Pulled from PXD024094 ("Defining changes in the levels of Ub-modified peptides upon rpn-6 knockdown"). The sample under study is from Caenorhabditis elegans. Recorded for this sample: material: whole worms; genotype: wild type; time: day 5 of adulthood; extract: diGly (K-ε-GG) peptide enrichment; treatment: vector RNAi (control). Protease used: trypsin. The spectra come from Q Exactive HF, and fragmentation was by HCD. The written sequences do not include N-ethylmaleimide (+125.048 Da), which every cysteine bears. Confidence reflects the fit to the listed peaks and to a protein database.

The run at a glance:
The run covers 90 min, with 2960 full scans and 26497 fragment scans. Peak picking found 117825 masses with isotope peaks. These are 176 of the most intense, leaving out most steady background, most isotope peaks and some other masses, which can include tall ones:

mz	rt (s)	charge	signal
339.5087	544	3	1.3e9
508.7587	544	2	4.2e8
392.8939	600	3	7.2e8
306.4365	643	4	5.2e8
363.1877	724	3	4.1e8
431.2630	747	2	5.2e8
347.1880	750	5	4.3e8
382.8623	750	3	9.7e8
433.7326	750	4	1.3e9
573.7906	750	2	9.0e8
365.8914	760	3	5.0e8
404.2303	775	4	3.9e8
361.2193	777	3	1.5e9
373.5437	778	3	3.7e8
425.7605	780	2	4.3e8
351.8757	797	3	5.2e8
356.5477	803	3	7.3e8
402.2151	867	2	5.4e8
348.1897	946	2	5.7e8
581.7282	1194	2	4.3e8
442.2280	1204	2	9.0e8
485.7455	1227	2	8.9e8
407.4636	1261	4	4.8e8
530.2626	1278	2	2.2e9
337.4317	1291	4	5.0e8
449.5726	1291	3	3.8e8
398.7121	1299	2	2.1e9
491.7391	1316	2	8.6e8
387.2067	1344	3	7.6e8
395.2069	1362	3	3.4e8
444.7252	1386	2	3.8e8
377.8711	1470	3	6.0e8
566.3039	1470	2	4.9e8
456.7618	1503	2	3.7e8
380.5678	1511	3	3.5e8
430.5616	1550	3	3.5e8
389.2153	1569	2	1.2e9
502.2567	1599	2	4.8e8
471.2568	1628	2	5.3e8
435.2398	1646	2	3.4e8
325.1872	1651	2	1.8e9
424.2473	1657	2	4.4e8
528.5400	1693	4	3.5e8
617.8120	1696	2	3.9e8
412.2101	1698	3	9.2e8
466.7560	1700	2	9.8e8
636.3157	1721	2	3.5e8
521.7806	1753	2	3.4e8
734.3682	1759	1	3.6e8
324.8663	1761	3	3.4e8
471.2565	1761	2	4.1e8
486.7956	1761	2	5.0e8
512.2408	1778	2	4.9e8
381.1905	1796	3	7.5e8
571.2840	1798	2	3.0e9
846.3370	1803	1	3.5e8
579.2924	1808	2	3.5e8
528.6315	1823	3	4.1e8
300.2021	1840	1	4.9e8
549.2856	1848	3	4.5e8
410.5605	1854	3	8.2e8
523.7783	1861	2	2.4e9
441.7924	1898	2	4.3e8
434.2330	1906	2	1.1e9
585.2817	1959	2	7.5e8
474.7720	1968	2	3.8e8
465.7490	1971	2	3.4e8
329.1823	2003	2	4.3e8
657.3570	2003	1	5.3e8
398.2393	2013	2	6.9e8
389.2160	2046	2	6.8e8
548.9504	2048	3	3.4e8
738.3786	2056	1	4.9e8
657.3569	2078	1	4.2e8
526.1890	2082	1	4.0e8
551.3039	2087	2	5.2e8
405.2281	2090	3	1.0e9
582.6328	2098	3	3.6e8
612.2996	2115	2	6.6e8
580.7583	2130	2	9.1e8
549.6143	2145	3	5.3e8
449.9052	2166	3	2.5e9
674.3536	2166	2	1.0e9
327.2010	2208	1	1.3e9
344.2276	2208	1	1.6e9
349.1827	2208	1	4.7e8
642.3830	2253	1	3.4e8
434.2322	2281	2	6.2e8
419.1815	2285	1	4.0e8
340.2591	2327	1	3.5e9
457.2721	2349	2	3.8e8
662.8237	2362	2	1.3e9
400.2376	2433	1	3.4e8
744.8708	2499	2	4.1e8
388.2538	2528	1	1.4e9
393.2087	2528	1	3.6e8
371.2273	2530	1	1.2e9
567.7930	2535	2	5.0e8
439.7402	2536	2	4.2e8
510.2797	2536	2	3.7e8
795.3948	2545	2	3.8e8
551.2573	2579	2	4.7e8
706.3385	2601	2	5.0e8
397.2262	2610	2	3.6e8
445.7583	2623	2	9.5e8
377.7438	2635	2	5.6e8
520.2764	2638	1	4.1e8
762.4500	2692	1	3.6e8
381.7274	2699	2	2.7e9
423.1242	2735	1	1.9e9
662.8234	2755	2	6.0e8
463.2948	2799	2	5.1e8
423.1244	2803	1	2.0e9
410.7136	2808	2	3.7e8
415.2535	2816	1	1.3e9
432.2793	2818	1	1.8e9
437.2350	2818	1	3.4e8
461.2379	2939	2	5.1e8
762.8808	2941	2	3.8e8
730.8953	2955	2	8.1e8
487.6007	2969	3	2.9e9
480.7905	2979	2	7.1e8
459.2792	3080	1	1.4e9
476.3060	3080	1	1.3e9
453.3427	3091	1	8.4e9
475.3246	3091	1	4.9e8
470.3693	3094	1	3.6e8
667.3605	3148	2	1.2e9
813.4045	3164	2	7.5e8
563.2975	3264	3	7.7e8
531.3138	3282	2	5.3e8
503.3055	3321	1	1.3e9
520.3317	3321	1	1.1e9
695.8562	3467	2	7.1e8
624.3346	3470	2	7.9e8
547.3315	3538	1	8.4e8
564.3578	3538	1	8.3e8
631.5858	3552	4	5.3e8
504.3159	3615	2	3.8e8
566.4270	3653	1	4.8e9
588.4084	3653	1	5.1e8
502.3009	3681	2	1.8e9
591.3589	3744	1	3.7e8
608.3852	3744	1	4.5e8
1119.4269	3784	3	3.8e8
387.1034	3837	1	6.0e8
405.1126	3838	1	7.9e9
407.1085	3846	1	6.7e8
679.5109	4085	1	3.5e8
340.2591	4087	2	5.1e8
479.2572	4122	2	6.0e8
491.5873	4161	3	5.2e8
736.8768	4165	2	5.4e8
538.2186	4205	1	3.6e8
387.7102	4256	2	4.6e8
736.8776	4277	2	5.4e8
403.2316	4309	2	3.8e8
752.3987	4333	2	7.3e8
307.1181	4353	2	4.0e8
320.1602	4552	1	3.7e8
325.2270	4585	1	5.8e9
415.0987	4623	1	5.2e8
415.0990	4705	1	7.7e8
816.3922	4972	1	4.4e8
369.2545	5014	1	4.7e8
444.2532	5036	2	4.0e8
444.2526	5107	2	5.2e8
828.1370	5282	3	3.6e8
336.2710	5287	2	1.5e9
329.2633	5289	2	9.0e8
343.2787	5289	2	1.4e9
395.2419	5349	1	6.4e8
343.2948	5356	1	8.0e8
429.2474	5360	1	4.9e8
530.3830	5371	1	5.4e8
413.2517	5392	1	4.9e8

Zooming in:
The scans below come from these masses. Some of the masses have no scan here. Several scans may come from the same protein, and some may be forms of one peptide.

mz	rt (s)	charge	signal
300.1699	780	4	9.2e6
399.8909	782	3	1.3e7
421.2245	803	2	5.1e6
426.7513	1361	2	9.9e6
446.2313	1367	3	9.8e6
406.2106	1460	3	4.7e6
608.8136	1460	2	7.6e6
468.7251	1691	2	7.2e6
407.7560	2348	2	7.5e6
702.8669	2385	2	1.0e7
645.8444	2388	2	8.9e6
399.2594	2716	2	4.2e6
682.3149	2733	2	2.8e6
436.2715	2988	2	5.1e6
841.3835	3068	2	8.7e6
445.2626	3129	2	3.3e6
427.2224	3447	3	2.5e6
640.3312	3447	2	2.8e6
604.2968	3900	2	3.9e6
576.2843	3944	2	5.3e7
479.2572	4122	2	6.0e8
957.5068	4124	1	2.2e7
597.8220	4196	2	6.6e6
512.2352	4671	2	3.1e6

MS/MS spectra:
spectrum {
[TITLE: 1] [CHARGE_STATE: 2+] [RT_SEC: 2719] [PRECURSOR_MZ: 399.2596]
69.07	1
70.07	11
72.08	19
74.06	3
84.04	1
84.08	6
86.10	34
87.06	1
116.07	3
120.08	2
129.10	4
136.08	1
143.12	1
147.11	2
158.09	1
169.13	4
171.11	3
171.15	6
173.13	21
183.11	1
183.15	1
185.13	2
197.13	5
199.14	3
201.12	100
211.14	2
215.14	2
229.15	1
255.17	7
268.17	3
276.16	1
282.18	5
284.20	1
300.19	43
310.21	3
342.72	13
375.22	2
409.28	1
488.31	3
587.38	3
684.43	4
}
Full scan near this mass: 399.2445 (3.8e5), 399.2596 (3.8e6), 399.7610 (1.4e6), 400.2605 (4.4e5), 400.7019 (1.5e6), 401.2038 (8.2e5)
Interpretation: IPVIVEK [strong, 95%]
Peak annotations:
- 70.07: immonium P
- 72.08: immonium V
- 84.04: immonium E-H2O
- 84.08: immonium K-NH3
- 86.10: immonium L/I
- 129.10: y1-H2O
- 147.11: y1
- 183.15: a2
- 211.14: b2
- 276.16: y2
- 310.21: b3
- 342.72: y6++
- 375.22: y3
- 409.28: internal PVIV
- 488.31: y4
- 587.38: y5
- 684.43: y6

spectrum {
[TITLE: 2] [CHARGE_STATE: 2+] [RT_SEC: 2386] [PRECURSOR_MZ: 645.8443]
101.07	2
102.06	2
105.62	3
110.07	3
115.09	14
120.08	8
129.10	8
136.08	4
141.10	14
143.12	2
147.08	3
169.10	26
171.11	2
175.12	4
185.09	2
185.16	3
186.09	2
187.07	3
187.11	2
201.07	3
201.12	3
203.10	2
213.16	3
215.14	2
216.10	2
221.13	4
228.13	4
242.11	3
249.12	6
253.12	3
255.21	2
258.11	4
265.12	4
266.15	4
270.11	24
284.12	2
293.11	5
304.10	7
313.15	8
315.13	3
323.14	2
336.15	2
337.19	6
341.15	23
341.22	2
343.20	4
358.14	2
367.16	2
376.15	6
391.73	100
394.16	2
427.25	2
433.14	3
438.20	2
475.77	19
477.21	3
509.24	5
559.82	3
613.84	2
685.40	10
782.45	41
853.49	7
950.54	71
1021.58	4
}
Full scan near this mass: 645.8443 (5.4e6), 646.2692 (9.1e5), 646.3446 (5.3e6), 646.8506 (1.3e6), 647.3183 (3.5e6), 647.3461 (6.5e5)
Interpretation: GDPAPAPPAAGTIR [very strong, 99%]
Peak annotations:
- 141.10: internal PA-CO
- 169.10: internal PA
- 175.12: y1
- 215.14: internal TI
- 242.11: a3
- 266.15: internal PAP
- 270.11: b3
- 284.12: internal DPA
- 313.15: a4
- 323.14: b4-H2O
- 337.19: internal PAPA
- 341.15: b4
- 343.20: y7++
- 391.73: y8++
- 427.25: y9++
- 438.20: b5
- 475.77: y10++
- 509.24: b6
- 559.82: y12++
- 685.40: y7
- 782.45: y8
- 853.49: y9
- 950.54: y10
- 1021.58: y11

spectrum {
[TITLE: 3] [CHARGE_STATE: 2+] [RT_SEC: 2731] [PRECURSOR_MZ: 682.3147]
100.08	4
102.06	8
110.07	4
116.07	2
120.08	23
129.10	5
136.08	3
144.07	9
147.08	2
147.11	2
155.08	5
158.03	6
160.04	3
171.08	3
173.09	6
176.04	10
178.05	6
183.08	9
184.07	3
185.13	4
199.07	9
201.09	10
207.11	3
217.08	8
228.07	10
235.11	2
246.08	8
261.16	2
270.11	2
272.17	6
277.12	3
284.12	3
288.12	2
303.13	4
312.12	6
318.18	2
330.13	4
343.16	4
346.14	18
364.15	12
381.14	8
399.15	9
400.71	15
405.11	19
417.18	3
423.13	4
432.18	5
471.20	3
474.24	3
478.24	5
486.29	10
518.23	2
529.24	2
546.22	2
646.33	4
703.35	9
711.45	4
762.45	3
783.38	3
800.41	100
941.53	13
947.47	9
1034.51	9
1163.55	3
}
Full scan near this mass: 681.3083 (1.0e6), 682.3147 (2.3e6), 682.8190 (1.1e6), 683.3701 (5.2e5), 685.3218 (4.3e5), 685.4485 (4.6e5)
Interpretation: EAESFPGPNYPR [very strong, 99%]
Peak annotations:
- 102.06: a1
- 120.08: immonium F
- 136.08: immonium Y
- 155.08: internal PG
- 173.09: a2
- 183.08: b2-H2O
- 199.07: internal ES-H2O
- 201.09: b2
- 207.11: internal SF-CO
- 217.08: internal ES
- 235.11: internal SF
- 270.11: internal AES-H2O
- 272.17: y2
- 288.12: internal AES
- 312.12: b3-H2O
- 330.13: b3
- 346.14: internal ESF-H2O
- 364.15: internal ESF
- 399.15: b4-H2O
- 400.71: y7++
- 474.24: y8++
- 529.24: internal PGPNY
- 546.22: b5-H2O
- 646.33: y5
- 703.35: y6
- 783.38: y7-NH3
- 800.41: y7
- 947.47: y8
- 1034.51: y9
- 1163.55: y10

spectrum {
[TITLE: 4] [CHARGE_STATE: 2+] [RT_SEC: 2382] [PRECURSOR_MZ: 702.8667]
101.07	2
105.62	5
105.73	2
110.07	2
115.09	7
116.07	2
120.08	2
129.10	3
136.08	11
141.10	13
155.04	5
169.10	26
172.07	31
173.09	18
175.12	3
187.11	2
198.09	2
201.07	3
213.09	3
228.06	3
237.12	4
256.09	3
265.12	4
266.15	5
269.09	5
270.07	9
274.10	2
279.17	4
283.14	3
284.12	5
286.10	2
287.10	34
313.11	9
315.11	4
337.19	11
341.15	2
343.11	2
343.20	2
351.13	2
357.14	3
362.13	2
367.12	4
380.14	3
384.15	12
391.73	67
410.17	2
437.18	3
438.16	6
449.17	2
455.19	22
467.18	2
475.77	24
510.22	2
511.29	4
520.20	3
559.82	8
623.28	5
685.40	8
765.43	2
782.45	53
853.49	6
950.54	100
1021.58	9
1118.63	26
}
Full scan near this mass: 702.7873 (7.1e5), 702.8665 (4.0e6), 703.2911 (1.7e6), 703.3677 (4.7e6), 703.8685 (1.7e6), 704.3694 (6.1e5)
Against scan 2, the neutral mass is about 114.04 Da heavier. Recurring here: that scan's y7++, y8, y8++, y9, y10, y10++, y11 and y12++. Moved by the same mass: scan 2's b3 to 384.15 (b4 here), b4 to 455.19 (b5 here), b6 to 623.28 (b7 here).
Interpretation: NGDPAPAPPAAGTIR [very strong, 99%]
Peak annotations:
- 141.10: internal PA-CO
- 155.04: b2-NH3
- 169.10: internal PA
- 172.07: b2
- 175.12: y1
- 213.09: internal DP
- 266.15: internal PAP
- 269.09: b3-H2O
- 270.07: b3-NH3
- 284.12: internal DPA
- 287.10: b3
- 337.19: internal PAPA
- 341.15: internal GDPA
- 343.20: y7++
- 367.12: b4-NH3
- 384.15: b4
- 391.73: y8++
- 437.18: b5-H2O
- 438.16: b5-NH3
- 455.19: b5
- 475.77: y10++
- 511.29: y11++
- 559.82: y12++
- 623.28: b7
- 685.40: y7
- 765.43: y8-NH3
- 782.45: y8
- 853.49: y9
- 950.54: y10
- 1021.58: y11
- 1118.63: y12

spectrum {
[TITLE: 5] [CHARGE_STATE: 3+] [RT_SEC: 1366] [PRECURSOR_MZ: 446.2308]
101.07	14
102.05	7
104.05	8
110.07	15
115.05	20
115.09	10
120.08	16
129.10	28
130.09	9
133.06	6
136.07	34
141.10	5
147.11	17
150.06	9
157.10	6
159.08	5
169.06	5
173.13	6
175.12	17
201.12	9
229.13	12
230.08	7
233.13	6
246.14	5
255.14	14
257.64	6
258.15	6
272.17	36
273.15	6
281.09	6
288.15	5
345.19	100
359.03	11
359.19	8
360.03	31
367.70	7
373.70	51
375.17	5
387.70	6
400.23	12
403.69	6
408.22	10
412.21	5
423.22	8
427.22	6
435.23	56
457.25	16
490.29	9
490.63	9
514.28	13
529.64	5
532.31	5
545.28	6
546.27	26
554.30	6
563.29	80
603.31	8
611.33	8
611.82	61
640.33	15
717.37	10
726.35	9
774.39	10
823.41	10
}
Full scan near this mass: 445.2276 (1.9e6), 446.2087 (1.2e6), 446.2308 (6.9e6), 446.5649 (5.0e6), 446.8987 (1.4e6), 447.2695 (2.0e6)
Interpretation: K(+114.04)RDPYQYPR [very strong, 99%]
Peak annotations:
- 101.07: immonium Q
- 136.07: immonium Y
- 175.12: y1
- 255.14: y2-NH3
- 257.64: b3++
- 272.17: y2
- 387.70: b5++
- 403.69: y6-NH3++
- 412.21: y6++
- 435.23: y3
- 514.28: b3
- 545.28: y4-H2O
- 546.27: y4-NH3
- 563.29: y4
- 611.33: b4
- 726.35: y5
- 774.39: b5
- 823.41: y6

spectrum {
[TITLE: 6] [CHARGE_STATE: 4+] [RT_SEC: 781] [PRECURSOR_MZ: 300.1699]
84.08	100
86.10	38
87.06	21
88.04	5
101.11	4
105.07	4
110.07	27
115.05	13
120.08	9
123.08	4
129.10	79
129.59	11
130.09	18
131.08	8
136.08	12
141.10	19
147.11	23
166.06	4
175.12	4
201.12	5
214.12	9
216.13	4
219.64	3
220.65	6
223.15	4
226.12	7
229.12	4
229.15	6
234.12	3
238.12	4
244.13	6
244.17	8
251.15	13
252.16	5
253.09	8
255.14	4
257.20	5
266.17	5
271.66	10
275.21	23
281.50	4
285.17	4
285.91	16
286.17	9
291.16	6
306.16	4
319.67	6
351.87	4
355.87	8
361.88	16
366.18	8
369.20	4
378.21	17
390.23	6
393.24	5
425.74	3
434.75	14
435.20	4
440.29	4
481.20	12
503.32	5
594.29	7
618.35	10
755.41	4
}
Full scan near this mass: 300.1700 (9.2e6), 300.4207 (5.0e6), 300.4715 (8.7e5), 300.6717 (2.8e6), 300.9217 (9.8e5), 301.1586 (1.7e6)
Interpretation: SK(+114.04)LHDLDKK [very strong, 99%]
Peak annotations:
- 84.08: immonium K-NH3
- 86.10: immonium L/I
- 88.04: immonium D
- 101.11: immonium K
- 110.07: immonium H
- 129.10: y1-H2O
- 129.59: y2-NH3++
- 130.09: y1-NH3
- 147.11: y1
- 252.16: y4++
- 257.20: y2-H2O
- 275.21: y2
- 366.18: internal LHD
- 369.20: y6-H2O++
- 378.21: y6++
- 390.23: y3
- 425.74: y7-H2O++
- 434.75: y7++
- 481.20: internal HDLD
- 503.32: y4
- 618.35: y5
- 755.41: y6

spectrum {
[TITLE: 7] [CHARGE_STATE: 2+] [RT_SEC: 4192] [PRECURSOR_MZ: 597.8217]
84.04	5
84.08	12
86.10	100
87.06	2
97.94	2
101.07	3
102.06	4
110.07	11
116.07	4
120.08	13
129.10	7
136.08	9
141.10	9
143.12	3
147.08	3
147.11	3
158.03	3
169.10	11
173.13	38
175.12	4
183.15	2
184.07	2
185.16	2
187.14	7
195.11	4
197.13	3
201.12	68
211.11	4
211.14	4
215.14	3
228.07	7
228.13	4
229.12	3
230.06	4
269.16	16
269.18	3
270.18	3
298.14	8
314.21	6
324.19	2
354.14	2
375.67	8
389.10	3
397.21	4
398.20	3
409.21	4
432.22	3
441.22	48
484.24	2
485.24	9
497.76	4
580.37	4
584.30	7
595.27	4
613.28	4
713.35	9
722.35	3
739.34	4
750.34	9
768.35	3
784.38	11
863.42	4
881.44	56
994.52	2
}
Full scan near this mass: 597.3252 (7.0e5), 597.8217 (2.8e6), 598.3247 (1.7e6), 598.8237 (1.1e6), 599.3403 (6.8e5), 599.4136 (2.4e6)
Interpretation: SLIPAEVSEHL [very strong, 99%]
Peak annotations:
- 84.04: immonium E-H2O
- 86.10: immonium L/I
- 102.06: immonium E
- 110.07: immonium H
- 141.10: internal PA-CO
- 169.10: internal PA
- 173.13: a2
- 183.15: internal IP-CO
- 201.12: b2
- 211.11: internal EV-H2O
- 211.14: internal IP
- 229.12: internal EV
- 269.16: y2
- 298.14: internal PAE
- 314.21: b3
- 354.14: internal SEH
- 397.21: internal PAEV
- 398.20: y3
- 432.22: y8-H2O++
- 441.22: y8++
- 484.24: internal PAEVS
- 485.24: y4
- 497.76: y9++
- 584.30: y5
- 613.28: internal PAEVSE
- 713.35: y6
- 784.38: y7
- 863.42: y8-H2O
- 881.44: y8
- 994.52: y9

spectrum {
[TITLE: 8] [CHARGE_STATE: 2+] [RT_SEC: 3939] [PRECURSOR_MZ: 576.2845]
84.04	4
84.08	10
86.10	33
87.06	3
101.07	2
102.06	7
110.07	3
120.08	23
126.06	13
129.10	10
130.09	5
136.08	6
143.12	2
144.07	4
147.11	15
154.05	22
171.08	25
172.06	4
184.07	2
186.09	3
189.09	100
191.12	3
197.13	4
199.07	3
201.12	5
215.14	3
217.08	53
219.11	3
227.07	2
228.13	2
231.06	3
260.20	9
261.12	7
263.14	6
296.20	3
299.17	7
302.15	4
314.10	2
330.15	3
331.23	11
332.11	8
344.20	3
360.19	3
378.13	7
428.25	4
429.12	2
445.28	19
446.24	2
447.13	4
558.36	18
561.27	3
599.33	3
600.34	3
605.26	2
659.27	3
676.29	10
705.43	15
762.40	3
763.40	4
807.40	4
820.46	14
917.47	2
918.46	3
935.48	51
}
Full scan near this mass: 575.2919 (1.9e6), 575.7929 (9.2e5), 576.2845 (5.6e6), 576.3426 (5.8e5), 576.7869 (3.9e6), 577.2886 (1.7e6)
Interpretation: SEDDFLNALK [very strong, 99%]
Peak annotations:
- 84.04: immonium E-H2O
- 84.08: immonium K-NH3
- 86.10: immonium L/I
- 87.06: immonium N
- 102.06: immonium E
- 120.08: immonium F
- 129.10: y1-H2O
- 130.09: y1-NH3
- 147.11: y1
- 186.09: internal NA
- 189.09: a2
- 199.07: b2-H2O
- 217.08: b2
- 228.13: internal LN
- 231.06: internal DD
- 260.20: y2
- 299.17: internal LNA
- 314.10: b3-H2O
- 331.23: y3
- 332.11: b3
- 378.13: internal DDF
- 428.25: y4-NH3
- 429.12: b4-H2O
- 445.28: y4
- 446.24: internal FLNA
- 447.13: b4
- 558.36: y5
- 705.43: y6
- 820.46: y7
- 917.47: y8-H2O
- 918.46: y8-NH3
- 935.48: y8

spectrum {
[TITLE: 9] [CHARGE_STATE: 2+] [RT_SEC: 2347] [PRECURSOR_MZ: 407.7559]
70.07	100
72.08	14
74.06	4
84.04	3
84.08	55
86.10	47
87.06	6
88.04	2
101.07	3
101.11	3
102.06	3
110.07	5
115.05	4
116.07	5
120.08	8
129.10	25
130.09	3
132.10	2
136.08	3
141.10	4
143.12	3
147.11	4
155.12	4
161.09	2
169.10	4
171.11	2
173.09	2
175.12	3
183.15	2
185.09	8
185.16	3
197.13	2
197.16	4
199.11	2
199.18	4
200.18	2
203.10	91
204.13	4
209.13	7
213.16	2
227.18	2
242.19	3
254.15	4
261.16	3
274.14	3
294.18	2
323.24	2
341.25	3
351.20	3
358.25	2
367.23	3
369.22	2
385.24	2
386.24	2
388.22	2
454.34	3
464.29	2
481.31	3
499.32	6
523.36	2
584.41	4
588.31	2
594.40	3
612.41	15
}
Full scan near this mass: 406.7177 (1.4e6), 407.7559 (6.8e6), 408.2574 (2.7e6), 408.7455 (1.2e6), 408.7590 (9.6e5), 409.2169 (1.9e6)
Interpretation: KVIISAPS [strong, 95%]
Peak annotations:
- 70.07: immonium P
- 72.08: immonium V
- 84.08: immonium K-NH3
- 86.10: immonium L/I
- 88.04: y1-H2O
- 101.11: a1
- 141.10: internal AP-CO
- 169.10: internal AP
- 185.09: y2-H2O
- 185.16: internal VI-CO
- 199.18: internal II-CO
- 200.18: a2
- 203.10: y2
- 213.16: internal VI
- 227.18: internal II
- 274.14: y3
- 323.24: b3-H2O
- 341.25: b3
- 369.22: internal ISAP
- 385.24: internal IISA
- 454.34: b4
- 523.36: b5-H2O
- 584.41: a6
- 594.40: b6-H2O
- 612.41: b6

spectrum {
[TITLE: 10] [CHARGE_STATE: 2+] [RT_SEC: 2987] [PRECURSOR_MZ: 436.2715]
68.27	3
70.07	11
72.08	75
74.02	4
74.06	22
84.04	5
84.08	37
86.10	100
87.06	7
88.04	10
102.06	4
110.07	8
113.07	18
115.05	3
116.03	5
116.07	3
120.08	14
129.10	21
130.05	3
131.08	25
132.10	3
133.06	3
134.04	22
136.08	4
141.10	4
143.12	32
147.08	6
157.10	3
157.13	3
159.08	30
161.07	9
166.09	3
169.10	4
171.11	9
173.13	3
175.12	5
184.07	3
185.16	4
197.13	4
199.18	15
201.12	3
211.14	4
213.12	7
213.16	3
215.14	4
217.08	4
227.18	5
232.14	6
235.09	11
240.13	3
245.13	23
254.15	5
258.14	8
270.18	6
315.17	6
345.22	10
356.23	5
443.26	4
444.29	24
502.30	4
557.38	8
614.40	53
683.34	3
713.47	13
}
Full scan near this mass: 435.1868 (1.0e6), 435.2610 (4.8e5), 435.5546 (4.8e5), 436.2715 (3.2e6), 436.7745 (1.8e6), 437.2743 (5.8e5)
Interpretation: SAVGIVIGR [very strong, 99%]
Peak annotations:
- 72.08: immonium V
- 86.10: immonium L/I
- 129.10: internal VG-CO
- 131.08: a2
- 143.12: internal AV-CO
- 157.10: internal VG
- 159.08: b2
- 171.11: internal AV
- 175.12: y1
- 185.16: internal IV-CO
- 213.16: internal IV
- 232.14: y2
- 240.13: b3-H2O
- 258.14: b3
- 270.18: internal VGI
- 315.17: b4
- 345.22: y3
- 444.29: y4
- 557.38: y5
- 614.40: y6
- 713.47: y7

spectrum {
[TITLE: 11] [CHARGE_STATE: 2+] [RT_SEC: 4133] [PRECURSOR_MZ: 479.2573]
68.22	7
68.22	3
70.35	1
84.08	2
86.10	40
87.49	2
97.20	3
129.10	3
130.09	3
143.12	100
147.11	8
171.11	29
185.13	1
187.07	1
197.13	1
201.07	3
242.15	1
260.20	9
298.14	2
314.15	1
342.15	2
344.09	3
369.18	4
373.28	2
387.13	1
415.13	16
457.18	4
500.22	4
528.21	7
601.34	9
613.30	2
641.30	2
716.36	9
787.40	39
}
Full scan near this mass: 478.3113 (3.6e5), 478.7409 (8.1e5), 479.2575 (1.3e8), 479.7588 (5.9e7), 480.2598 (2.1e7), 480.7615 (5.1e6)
Interpretation: GLADCLIK [very strong, 99%]
Peak annotations:
- 84.08: immonium K-NH3
- 86.10: immonium L/I
- 129.10: y1-H2O
- 130.09: y1-NH3
- 143.12: a2
- 147.11: y1
- 171.11: b2
- 185.13: internal LA
- 187.07: internal AD
- 242.15: b3
- 260.20: y2
- 314.15: internal CL-CO
- 342.15: internal CL
- 344.09: internal DC
- 373.28: y3
- 415.13: internal ADC
- 457.18: internal DCL
- 528.21: internal LADC
- 601.34: y4
- 716.36: y5
- 787.40: y6

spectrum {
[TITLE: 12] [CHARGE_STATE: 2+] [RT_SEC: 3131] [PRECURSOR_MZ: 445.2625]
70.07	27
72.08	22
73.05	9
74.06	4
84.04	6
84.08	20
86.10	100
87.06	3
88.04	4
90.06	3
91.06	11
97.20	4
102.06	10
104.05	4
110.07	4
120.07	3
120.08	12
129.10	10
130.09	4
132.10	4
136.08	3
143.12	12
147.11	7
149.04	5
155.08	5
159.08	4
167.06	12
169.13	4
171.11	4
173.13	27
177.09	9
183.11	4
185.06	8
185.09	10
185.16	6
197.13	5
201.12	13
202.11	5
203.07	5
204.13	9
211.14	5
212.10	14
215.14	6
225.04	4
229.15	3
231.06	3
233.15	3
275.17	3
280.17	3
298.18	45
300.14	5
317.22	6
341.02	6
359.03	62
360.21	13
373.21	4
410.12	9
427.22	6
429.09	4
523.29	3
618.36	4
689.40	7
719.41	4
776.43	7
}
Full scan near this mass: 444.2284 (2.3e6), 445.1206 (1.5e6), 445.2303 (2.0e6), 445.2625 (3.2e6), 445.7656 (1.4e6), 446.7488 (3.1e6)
Interpretation: LSAGMIIGK [very strong, 99%]
Peak annotations:
- 84.08: immonium K-NH3
- 86.10: immonium L/I
- 104.05: immonium M
- 129.10: y1-H2O
- 130.09: y1-NH3
- 147.11: y1
- 173.13: a2
- 183.11: b2-H2O
- 201.12: b2
- 204.13: y2
- 317.22: y3
- 618.36: y6
- 689.40: y7
- 776.43: y8

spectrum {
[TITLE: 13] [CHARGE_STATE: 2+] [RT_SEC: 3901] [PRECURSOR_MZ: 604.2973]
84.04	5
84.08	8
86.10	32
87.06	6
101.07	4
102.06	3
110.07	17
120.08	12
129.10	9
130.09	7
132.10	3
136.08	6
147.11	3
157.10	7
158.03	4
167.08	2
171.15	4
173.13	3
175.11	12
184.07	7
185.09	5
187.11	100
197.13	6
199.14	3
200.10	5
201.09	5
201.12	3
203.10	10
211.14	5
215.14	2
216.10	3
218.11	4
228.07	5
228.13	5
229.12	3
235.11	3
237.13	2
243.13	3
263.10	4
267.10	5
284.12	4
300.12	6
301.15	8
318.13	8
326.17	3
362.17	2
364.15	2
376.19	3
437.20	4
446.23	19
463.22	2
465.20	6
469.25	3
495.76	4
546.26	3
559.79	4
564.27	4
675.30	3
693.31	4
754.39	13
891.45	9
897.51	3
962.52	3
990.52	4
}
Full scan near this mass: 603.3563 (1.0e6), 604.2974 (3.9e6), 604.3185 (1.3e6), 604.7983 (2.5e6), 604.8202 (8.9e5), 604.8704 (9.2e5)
Interpretation: TTDFVELTNPA [very strong, 99%]
Peak annotations:
- 84.04: immonium E-H2O
- 86.10: immonium L/I
- 87.06: immonium N
- 102.06: immonium E
- 120.08: immonium F
- 175.11: a2
- 185.09: b2-H2O
- 187.11: y2
- 197.13: internal LT-H2O
- 201.12: internal VE-CO
- 203.10: b2
- 215.14: internal LT
- 216.10: internal TN
- 229.12: internal VE
- 235.11: internal DF-CO
- 243.13: internal EL
- 263.10: internal DF
- 284.12: y3-NH3
- 300.12: b3-H2O
- 301.15: y3
- 318.13: b3
- 362.17: internal DFV
- 364.15: internal TDF
- 376.19: internal FVE
- 437.20: a4
- 463.22: internal TDFV
- 465.20: b4
- 546.26: b5-H2O
- 564.27: b5
- 675.30: b6-H2O
- 693.31: b6

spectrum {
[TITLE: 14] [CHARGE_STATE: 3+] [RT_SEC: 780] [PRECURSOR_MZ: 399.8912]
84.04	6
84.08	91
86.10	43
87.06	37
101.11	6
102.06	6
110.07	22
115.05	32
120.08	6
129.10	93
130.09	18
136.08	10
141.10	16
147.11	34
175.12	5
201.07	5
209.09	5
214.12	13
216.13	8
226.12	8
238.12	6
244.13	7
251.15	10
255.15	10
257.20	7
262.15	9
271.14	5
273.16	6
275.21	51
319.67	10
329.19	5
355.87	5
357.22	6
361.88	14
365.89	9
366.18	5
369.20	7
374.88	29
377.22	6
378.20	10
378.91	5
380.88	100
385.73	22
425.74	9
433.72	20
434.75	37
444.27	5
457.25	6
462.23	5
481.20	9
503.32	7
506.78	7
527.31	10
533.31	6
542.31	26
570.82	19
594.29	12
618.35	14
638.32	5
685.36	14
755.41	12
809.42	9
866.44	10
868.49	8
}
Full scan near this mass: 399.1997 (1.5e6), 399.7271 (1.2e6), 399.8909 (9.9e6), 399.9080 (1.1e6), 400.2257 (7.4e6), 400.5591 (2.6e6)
Same neutral mass as scan 6, in a different charge state and at about the same time. Recurring here: that scan's y1, y2, y4, y5, y6, y6++ and y7++.
Interpretation: SK(+114.04)LHDLDKK [very strong, 99%]
Peak annotations:
- 84.08: immonium K-NH3
- 86.10: immonium L/I
- 101.11: immonium K
- 110.07: immonium H
- 129.10: y1-H2O
- 130.09: y1-NH3
- 147.11: y1
- 257.20: y2-H2O
- 275.21: y2
- 366.18: internal LHD
- 369.20: y6-H2O++
- 378.20: y6++
- 425.74: y7-H2O++
- 434.75: y7++
- 462.23: b7++
- 481.20: internal HDLD
- 503.32: y4
- 618.35: y5
- 755.41: y6
- 868.49: y7

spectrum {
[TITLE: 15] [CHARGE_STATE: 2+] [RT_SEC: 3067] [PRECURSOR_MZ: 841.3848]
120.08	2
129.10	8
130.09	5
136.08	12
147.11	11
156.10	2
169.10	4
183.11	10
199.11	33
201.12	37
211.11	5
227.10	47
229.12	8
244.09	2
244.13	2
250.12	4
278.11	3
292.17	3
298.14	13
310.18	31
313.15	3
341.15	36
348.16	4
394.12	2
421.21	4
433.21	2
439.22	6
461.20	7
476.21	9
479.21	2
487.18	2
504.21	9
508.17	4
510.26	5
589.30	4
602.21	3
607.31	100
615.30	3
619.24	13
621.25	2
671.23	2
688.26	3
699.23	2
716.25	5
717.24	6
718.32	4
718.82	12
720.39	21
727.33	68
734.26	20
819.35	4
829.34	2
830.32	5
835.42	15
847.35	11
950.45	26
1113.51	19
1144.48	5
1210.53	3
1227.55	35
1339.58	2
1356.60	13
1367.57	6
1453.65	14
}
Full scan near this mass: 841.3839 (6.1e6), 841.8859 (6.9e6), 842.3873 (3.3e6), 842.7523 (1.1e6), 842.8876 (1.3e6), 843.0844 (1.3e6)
Interpretation: EVPENYDDIPAEYK [very strong, 99%]
Peak annotations:
- 129.10: y1-H2O
- 130.09: y1-NH3
- 136.08: immonium Y
- 147.11: y1
- 169.10: internal PA
- 199.11: internal PE-CO
- 201.12: a2
- 211.11: b2-H2O
- 227.10: internal PE
- 229.12: b2
- 244.09: internal EN
- 250.12: internal NY-CO
- 278.11: internal NY
- 292.17: y2-H2O
- 298.14: internal PAE
- 310.18: y2
- 341.15: internal PEN
- 394.12: internal YDD
- 421.21: y3-H2O
- 439.22: y3
- 461.20: internal PAEY
- 504.21: internal PENY
- 508.17: internal NYDD
- 510.26: y4
- 589.30: y5-H2O
- 607.31: y5
- 619.24: internal PENYD
- 718.32: y12-H2O++
- 718.82: y12-NH3++
- 720.39: y6
- 727.33: y12++
- 734.26: internal PENYDD
- 819.35: a7
- 829.34: b7-H2O
- 830.32: b7-NH3
- 835.42: y7
- 847.35: b7
- 950.45: y8
- 1113.51: y9
- 1210.53: y10-NH3
- 1227.55: y10
- 1339.58: y11-NH3
- 1356.60: y11
- 1453.65: y12

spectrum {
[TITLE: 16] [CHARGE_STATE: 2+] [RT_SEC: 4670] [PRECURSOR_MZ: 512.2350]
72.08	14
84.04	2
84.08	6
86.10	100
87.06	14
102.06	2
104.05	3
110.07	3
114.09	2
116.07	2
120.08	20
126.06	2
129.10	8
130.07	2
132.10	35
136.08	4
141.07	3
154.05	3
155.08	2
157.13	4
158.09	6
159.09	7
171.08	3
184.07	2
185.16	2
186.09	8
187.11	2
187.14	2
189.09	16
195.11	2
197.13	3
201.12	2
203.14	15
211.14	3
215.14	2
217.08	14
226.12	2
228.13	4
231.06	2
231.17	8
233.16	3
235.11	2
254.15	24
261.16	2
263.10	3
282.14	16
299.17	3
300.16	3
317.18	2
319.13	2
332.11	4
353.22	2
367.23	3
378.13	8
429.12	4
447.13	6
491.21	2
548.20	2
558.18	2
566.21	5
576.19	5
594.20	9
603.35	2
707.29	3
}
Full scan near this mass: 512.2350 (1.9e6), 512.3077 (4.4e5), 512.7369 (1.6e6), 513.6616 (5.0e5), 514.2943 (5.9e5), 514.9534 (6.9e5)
Against scan 8, the neutral mass is about 128.10 Da lighter. The peaks in common include that scan's b2, b3 and b4. Moved by the same mass: that scan's y2 to 132.10 (y1 here), y3 to 203.14 (y2 here), y4 to 317.18 (y3 here).
Interpretation: SEDDFLNAL [very strong, 99%]
Peak annotations:
- 84.04: immonium E-H2O
- 86.10: immonium L/I
- 87.06: immonium N
- 102.06: immonium E
- 114.09: y1-H2O
- 120.08: immonium F
- 132.10: y1
- 158.09: internal NA-CO
- 186.09: internal NA
- 189.09: a2
- 203.14: y2
- 217.08: b2
- 228.13: internal LN
- 231.06: internal DD
- 233.16: internal FL-CO
- 235.11: internal DF-CO
- 261.16: internal FL
- 263.10: internal DF
- 299.17: y3-H2O
- 300.16: y3-NH3
- 317.18: y3
- 332.11: b3
- 378.13: internal DDF
- 429.12: b4-H2O
- 447.13: b4
- 491.21: internal DDFL
- 566.21: a5
- 576.19: b5-H2O
- 594.20: b5
- 707.29: b6

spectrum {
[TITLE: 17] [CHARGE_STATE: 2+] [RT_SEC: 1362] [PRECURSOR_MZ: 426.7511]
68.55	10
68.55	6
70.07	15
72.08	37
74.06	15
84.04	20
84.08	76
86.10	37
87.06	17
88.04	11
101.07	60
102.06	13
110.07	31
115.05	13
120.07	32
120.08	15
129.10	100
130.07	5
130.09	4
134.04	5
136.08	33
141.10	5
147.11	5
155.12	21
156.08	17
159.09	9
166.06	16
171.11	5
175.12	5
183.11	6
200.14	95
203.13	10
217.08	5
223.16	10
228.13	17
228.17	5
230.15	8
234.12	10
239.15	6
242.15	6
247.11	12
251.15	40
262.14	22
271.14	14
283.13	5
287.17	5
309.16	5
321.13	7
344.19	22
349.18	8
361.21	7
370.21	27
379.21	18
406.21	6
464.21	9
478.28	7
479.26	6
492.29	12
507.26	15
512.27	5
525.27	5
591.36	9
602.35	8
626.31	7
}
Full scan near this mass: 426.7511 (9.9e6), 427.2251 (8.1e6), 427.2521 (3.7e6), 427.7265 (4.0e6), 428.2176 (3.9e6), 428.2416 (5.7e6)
Interpretation: LHQIVKD [very strong, 98%]
Peak annotations:
- 72.08: immonium V
- 84.04: immonium Q-NH3
- 84.08: immonium K-NH3
- 86.10: immonium L/I
- 88.04: immonium D
- 101.07: immonium Q
- 110.07: immonium H
- 134.04: y1
- 223.16: a2
- 251.15: b2
- 262.14: y2
- 361.21: y3
- 370.21: y6++
- 379.21: b3
- 478.28: internal HQIV
- 492.29: b4
- 591.36: b5
- 602.35: y5

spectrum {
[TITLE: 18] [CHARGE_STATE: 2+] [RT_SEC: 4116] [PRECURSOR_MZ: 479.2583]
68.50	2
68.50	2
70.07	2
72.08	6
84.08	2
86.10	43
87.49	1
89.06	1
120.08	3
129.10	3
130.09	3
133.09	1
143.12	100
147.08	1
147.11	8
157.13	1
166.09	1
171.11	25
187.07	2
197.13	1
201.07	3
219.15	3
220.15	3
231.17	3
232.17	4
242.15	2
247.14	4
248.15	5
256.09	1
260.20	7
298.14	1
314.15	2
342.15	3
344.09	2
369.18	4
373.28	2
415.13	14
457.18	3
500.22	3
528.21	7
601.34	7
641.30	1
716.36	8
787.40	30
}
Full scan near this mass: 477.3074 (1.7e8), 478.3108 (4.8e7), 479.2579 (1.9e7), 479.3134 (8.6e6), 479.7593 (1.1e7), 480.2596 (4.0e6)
Same precursor as scan 11 and at about the same time. Recurring here: scan 11's b2, b3, y1, y2, y3, y4, y5 and y6.
Interpretation: GLADCLIK [very strong, 99%]
Peak annotations:
- 84.08: immonium K-NH3
- 86.10: immonium L/I
- 129.10: y1-H2O
- 130.09: y1-NH3
- 143.12: a2
- 147.11: y1
- 171.11: b2
- 187.07: internal AD
- 242.15: b3
- 260.20: y2
- 314.15: internal CL-CO
- 342.15: internal CL
- 344.09: internal DC
- 373.28: y3
- 415.13: internal ADC
- 457.18: internal DCL
- 528.21: internal LADC
- 601.34: y4
- 716.36: y5
- 787.40: y6

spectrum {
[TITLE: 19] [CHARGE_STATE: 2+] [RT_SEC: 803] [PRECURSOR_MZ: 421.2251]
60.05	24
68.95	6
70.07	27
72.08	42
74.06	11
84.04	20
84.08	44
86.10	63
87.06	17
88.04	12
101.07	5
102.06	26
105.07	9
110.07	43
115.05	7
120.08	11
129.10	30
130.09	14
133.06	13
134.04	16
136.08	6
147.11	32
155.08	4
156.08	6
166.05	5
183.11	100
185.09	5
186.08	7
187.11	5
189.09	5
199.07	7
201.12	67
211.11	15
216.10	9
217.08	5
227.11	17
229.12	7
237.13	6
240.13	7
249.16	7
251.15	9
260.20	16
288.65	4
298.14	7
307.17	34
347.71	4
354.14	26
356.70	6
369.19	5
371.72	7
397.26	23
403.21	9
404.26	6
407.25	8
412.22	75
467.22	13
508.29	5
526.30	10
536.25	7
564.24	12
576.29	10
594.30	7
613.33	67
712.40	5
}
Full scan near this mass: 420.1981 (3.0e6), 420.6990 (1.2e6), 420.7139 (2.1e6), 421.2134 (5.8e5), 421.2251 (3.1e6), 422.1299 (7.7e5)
Interpretation: EVSEHLK [very strong, 99%]
Peak annotations:
- 60.05: immonium S
- 72.08: immonium V
- 84.04: immonium E-H2O
- 84.08: immonium K-NH3
- 86.10: immonium L/I
- 102.06: a1
- 110.07: immonium H
- 129.10: y1-H2O
- 130.09: y1-NH3
- 147.11: y1
- 187.11: internal VS
- 189.09: internal SE-CO
- 199.07: internal SE-H2O
- 201.12: a2
- 211.11: b2-H2O
- 217.08: internal SE
- 229.12: b2
- 251.15: internal HL
- 260.20: y2
- 298.14: b3-H2O
- 307.17: y5++
- 354.14: internal SEH
- 356.70: y6++
- 397.26: y3
- 412.22: parent-H2O++
- 467.22: internal SEHL
- 508.29: y4-H2O
- 526.30: y4
- 564.24: b5-H2O
- 613.33: y5
- 712.40: y6

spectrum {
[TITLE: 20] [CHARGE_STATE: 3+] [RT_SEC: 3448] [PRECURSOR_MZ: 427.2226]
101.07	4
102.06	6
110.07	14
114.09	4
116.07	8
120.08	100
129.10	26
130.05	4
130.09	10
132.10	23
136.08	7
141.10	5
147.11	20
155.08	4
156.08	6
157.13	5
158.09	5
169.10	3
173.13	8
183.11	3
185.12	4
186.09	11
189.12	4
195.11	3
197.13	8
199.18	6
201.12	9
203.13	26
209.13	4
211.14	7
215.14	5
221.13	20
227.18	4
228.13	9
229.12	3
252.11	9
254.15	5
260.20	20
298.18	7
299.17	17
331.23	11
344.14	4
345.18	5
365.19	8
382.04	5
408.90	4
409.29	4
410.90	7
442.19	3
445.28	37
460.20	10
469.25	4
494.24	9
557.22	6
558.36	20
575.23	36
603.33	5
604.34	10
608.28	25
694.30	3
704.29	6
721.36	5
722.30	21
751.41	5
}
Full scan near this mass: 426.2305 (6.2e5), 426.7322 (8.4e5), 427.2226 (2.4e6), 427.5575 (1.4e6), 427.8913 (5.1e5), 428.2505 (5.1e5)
Relative to scan 8, the neutral mass is about 128.09 Da heavier. Shared peaks include that scan's y1, y2, y3, y4 and y5. Shifted by that mass: scan 8's b2 to 345.18 (b3 here), b3 to 460.20 (b4 here), b4 to 575.23 (b5 here).
Interpretation: KSEDDFLNALK [very strong, 99%]
Peak annotations:
- 102.06: immonium E
- 120.08: immonium F
- 129.10: y1-H2O
- 130.09: y1-NH3
- 147.11: y1
- 158.09: internal NA-CO
- 186.09: internal NA
- 228.13: internal LN
- 260.20: y2
- 299.17: internal LNA
- 331.23: y3
- 345.18: b3
- 442.19: b4-H2O
- 445.28: y4
- 460.20: b4
- 557.22: b5-H2O
- 558.36: y5
- 575.23: b5
- 694.30: a6
- 704.29: b6-H2O
- 722.30: b6

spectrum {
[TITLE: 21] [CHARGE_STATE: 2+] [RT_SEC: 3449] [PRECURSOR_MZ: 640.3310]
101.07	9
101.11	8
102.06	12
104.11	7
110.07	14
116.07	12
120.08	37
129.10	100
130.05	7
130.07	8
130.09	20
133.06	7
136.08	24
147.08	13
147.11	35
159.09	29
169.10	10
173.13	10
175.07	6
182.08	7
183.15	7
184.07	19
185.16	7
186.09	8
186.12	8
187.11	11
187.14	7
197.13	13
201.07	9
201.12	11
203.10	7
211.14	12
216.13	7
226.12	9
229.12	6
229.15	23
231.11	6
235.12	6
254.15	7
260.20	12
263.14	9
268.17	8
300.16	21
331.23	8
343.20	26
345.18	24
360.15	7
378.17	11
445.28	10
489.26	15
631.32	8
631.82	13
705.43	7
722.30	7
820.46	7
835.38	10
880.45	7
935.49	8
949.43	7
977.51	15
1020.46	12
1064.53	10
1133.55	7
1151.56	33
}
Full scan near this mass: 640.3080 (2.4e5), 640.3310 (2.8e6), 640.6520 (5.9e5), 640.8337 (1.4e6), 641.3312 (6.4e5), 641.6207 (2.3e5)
The same neutral mass as scan 20, at another charge and at about the same time. Recurring here: scan 20's b3, b6, y1, y2, y3 and y4.
Interpretation: KSEDDFLNALK [very strong, 99%]
Peak annotations:
- 101.11: a1
- 102.06: immonium E
- 120.08: immonium F
- 129.10: y1-H2O
- 130.09: y1-NH3
- 147.11: y1
- 216.13: b2
- 260.20: y2
- 331.23: y3
- 345.18: b3
- 445.28: y4
- 631.32: parent-H2O++
- 631.82: parent-NH3++
- 705.43: y6
- 722.30: b6
- 820.46: y7
- 835.38: b7
- 935.49: y8
- 949.43: b8
- 1020.46: b9
- 1064.53: y9
- 1133.55: b10
- 1151.56: y10

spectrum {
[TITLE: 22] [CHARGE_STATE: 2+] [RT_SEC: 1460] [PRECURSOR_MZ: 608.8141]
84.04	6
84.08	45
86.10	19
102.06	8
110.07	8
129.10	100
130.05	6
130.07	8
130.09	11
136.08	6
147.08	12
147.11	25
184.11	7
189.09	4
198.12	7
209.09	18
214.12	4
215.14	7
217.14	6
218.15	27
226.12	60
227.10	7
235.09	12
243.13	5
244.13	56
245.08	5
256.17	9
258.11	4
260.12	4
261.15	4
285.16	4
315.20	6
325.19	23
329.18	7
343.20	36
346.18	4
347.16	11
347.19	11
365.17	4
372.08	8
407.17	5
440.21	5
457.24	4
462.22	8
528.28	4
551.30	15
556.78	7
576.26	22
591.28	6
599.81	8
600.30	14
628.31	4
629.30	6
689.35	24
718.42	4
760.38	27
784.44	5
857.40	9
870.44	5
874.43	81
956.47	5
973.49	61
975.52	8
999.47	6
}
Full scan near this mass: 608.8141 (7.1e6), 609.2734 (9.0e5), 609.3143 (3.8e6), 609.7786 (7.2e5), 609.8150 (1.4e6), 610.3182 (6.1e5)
Interpretation: DKVNALNDEAK [very strong, 99%]
Peak annotations:
- 84.04: immonium E-H2O
- 84.08: immonium K-NH3
- 86.10: immonium L/I
- 102.06: immonium E
- 129.10: y1-H2O
- 130.09: y1-NH3
- 147.11: y1
- 214.12: internal VN
- 218.15: y2
- 226.12: b2-H2O
- 227.10: b2-NH3
- 244.13: b2
- 245.08: internal DE
- 285.16: internal VNA
- 315.20: a3
- 325.19: b3-H2O
- 329.18: y3-H2O
- 343.20: b3
- 347.19: y3
- 440.21: b4-NH3
- 457.24: b4
- 462.22: y4
- 528.28: b5
- 551.30: y10++
- 576.26: y5
- 599.81: parent-H2O++
- 600.30: parent-NH3++
- 689.35: y6
- 760.38: y7
- 857.40: y8-NH3
- 870.44: b8
- 874.43: y8
- 956.47: y9-NH3
- 973.49: y9
- 999.47: b9

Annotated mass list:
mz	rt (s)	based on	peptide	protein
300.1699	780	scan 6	SK(+114.04)LHDLDKK	lgg-1
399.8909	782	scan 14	SK(+114.04)LHDLDKK	lgg-1
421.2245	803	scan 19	EVSEHLK	far-1
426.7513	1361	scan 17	LHQIVKD	far-1
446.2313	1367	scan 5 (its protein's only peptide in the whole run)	K(+114.04)RDPYQYPR	Cation efflux protein cytoplasmic domain-containing protein (Q20864) (rests on one peptide)
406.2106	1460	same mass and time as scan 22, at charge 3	DKVNALNDEAK	far-1
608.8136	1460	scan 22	DKVNALNDEAK	far-1
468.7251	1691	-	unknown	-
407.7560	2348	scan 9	KVIISAPS	gpd-4 (or a close relative)
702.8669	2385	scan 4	NGDPAPAPPAAGTIR	C02D5.4
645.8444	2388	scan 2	GDPAPAPPAAGTIR	C02D5.4
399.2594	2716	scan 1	IPVIVEK	lgg-1
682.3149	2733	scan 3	EAESFPGPNYPR	C02D5.4
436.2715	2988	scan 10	SAVGIVIGR	fubl-1
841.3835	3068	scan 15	EVPENYDDIPAEYK	far-1
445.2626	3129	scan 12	LSAGMIIGK	a variant or close relative of fubl-1
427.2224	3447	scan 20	KSEDDFLNALK	far-1
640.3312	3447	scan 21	KSEDDFLNALK	far-1
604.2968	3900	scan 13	TTDFVELTNPA	alh-8
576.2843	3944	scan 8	SEDDFLNALK	far-1
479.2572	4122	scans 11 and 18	GLADCLIK	ADP/ATP translocase (Q17407)
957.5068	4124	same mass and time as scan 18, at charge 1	GLADCLIK	ADP/ATP translocase (Q17407)
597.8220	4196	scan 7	SLIPAEVSEHL	far-1
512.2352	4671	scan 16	SEDDFLNAL	far-1

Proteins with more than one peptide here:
- Scans 1, 6 and 14: 2 peptides of Protein lgg-1 (lgg-1, Q09490). These scans cover residues 29-35 and 39-47 of its 123 residues.
- Scans 2, 3 and 4: 3 peptides of Glutathione S-transferase omega (C02D5.4, D7SFI3). These scans cover residues 14-28 and 201-212 of its 254 residues.
- Scans 7, 8, 15, 16, 17, 19, 20, 21 and 22: 8 peptides of Fatty-acid and retinol-binding protein 1 (far-1, P34382). These scans cover residues 22-47, 68-78 and 91-107 of its 182 residues.
- Scans 10 and 12: 2 peptides of K Homology domain-containing protein (fubl-1, Q17936) or of its close relatives.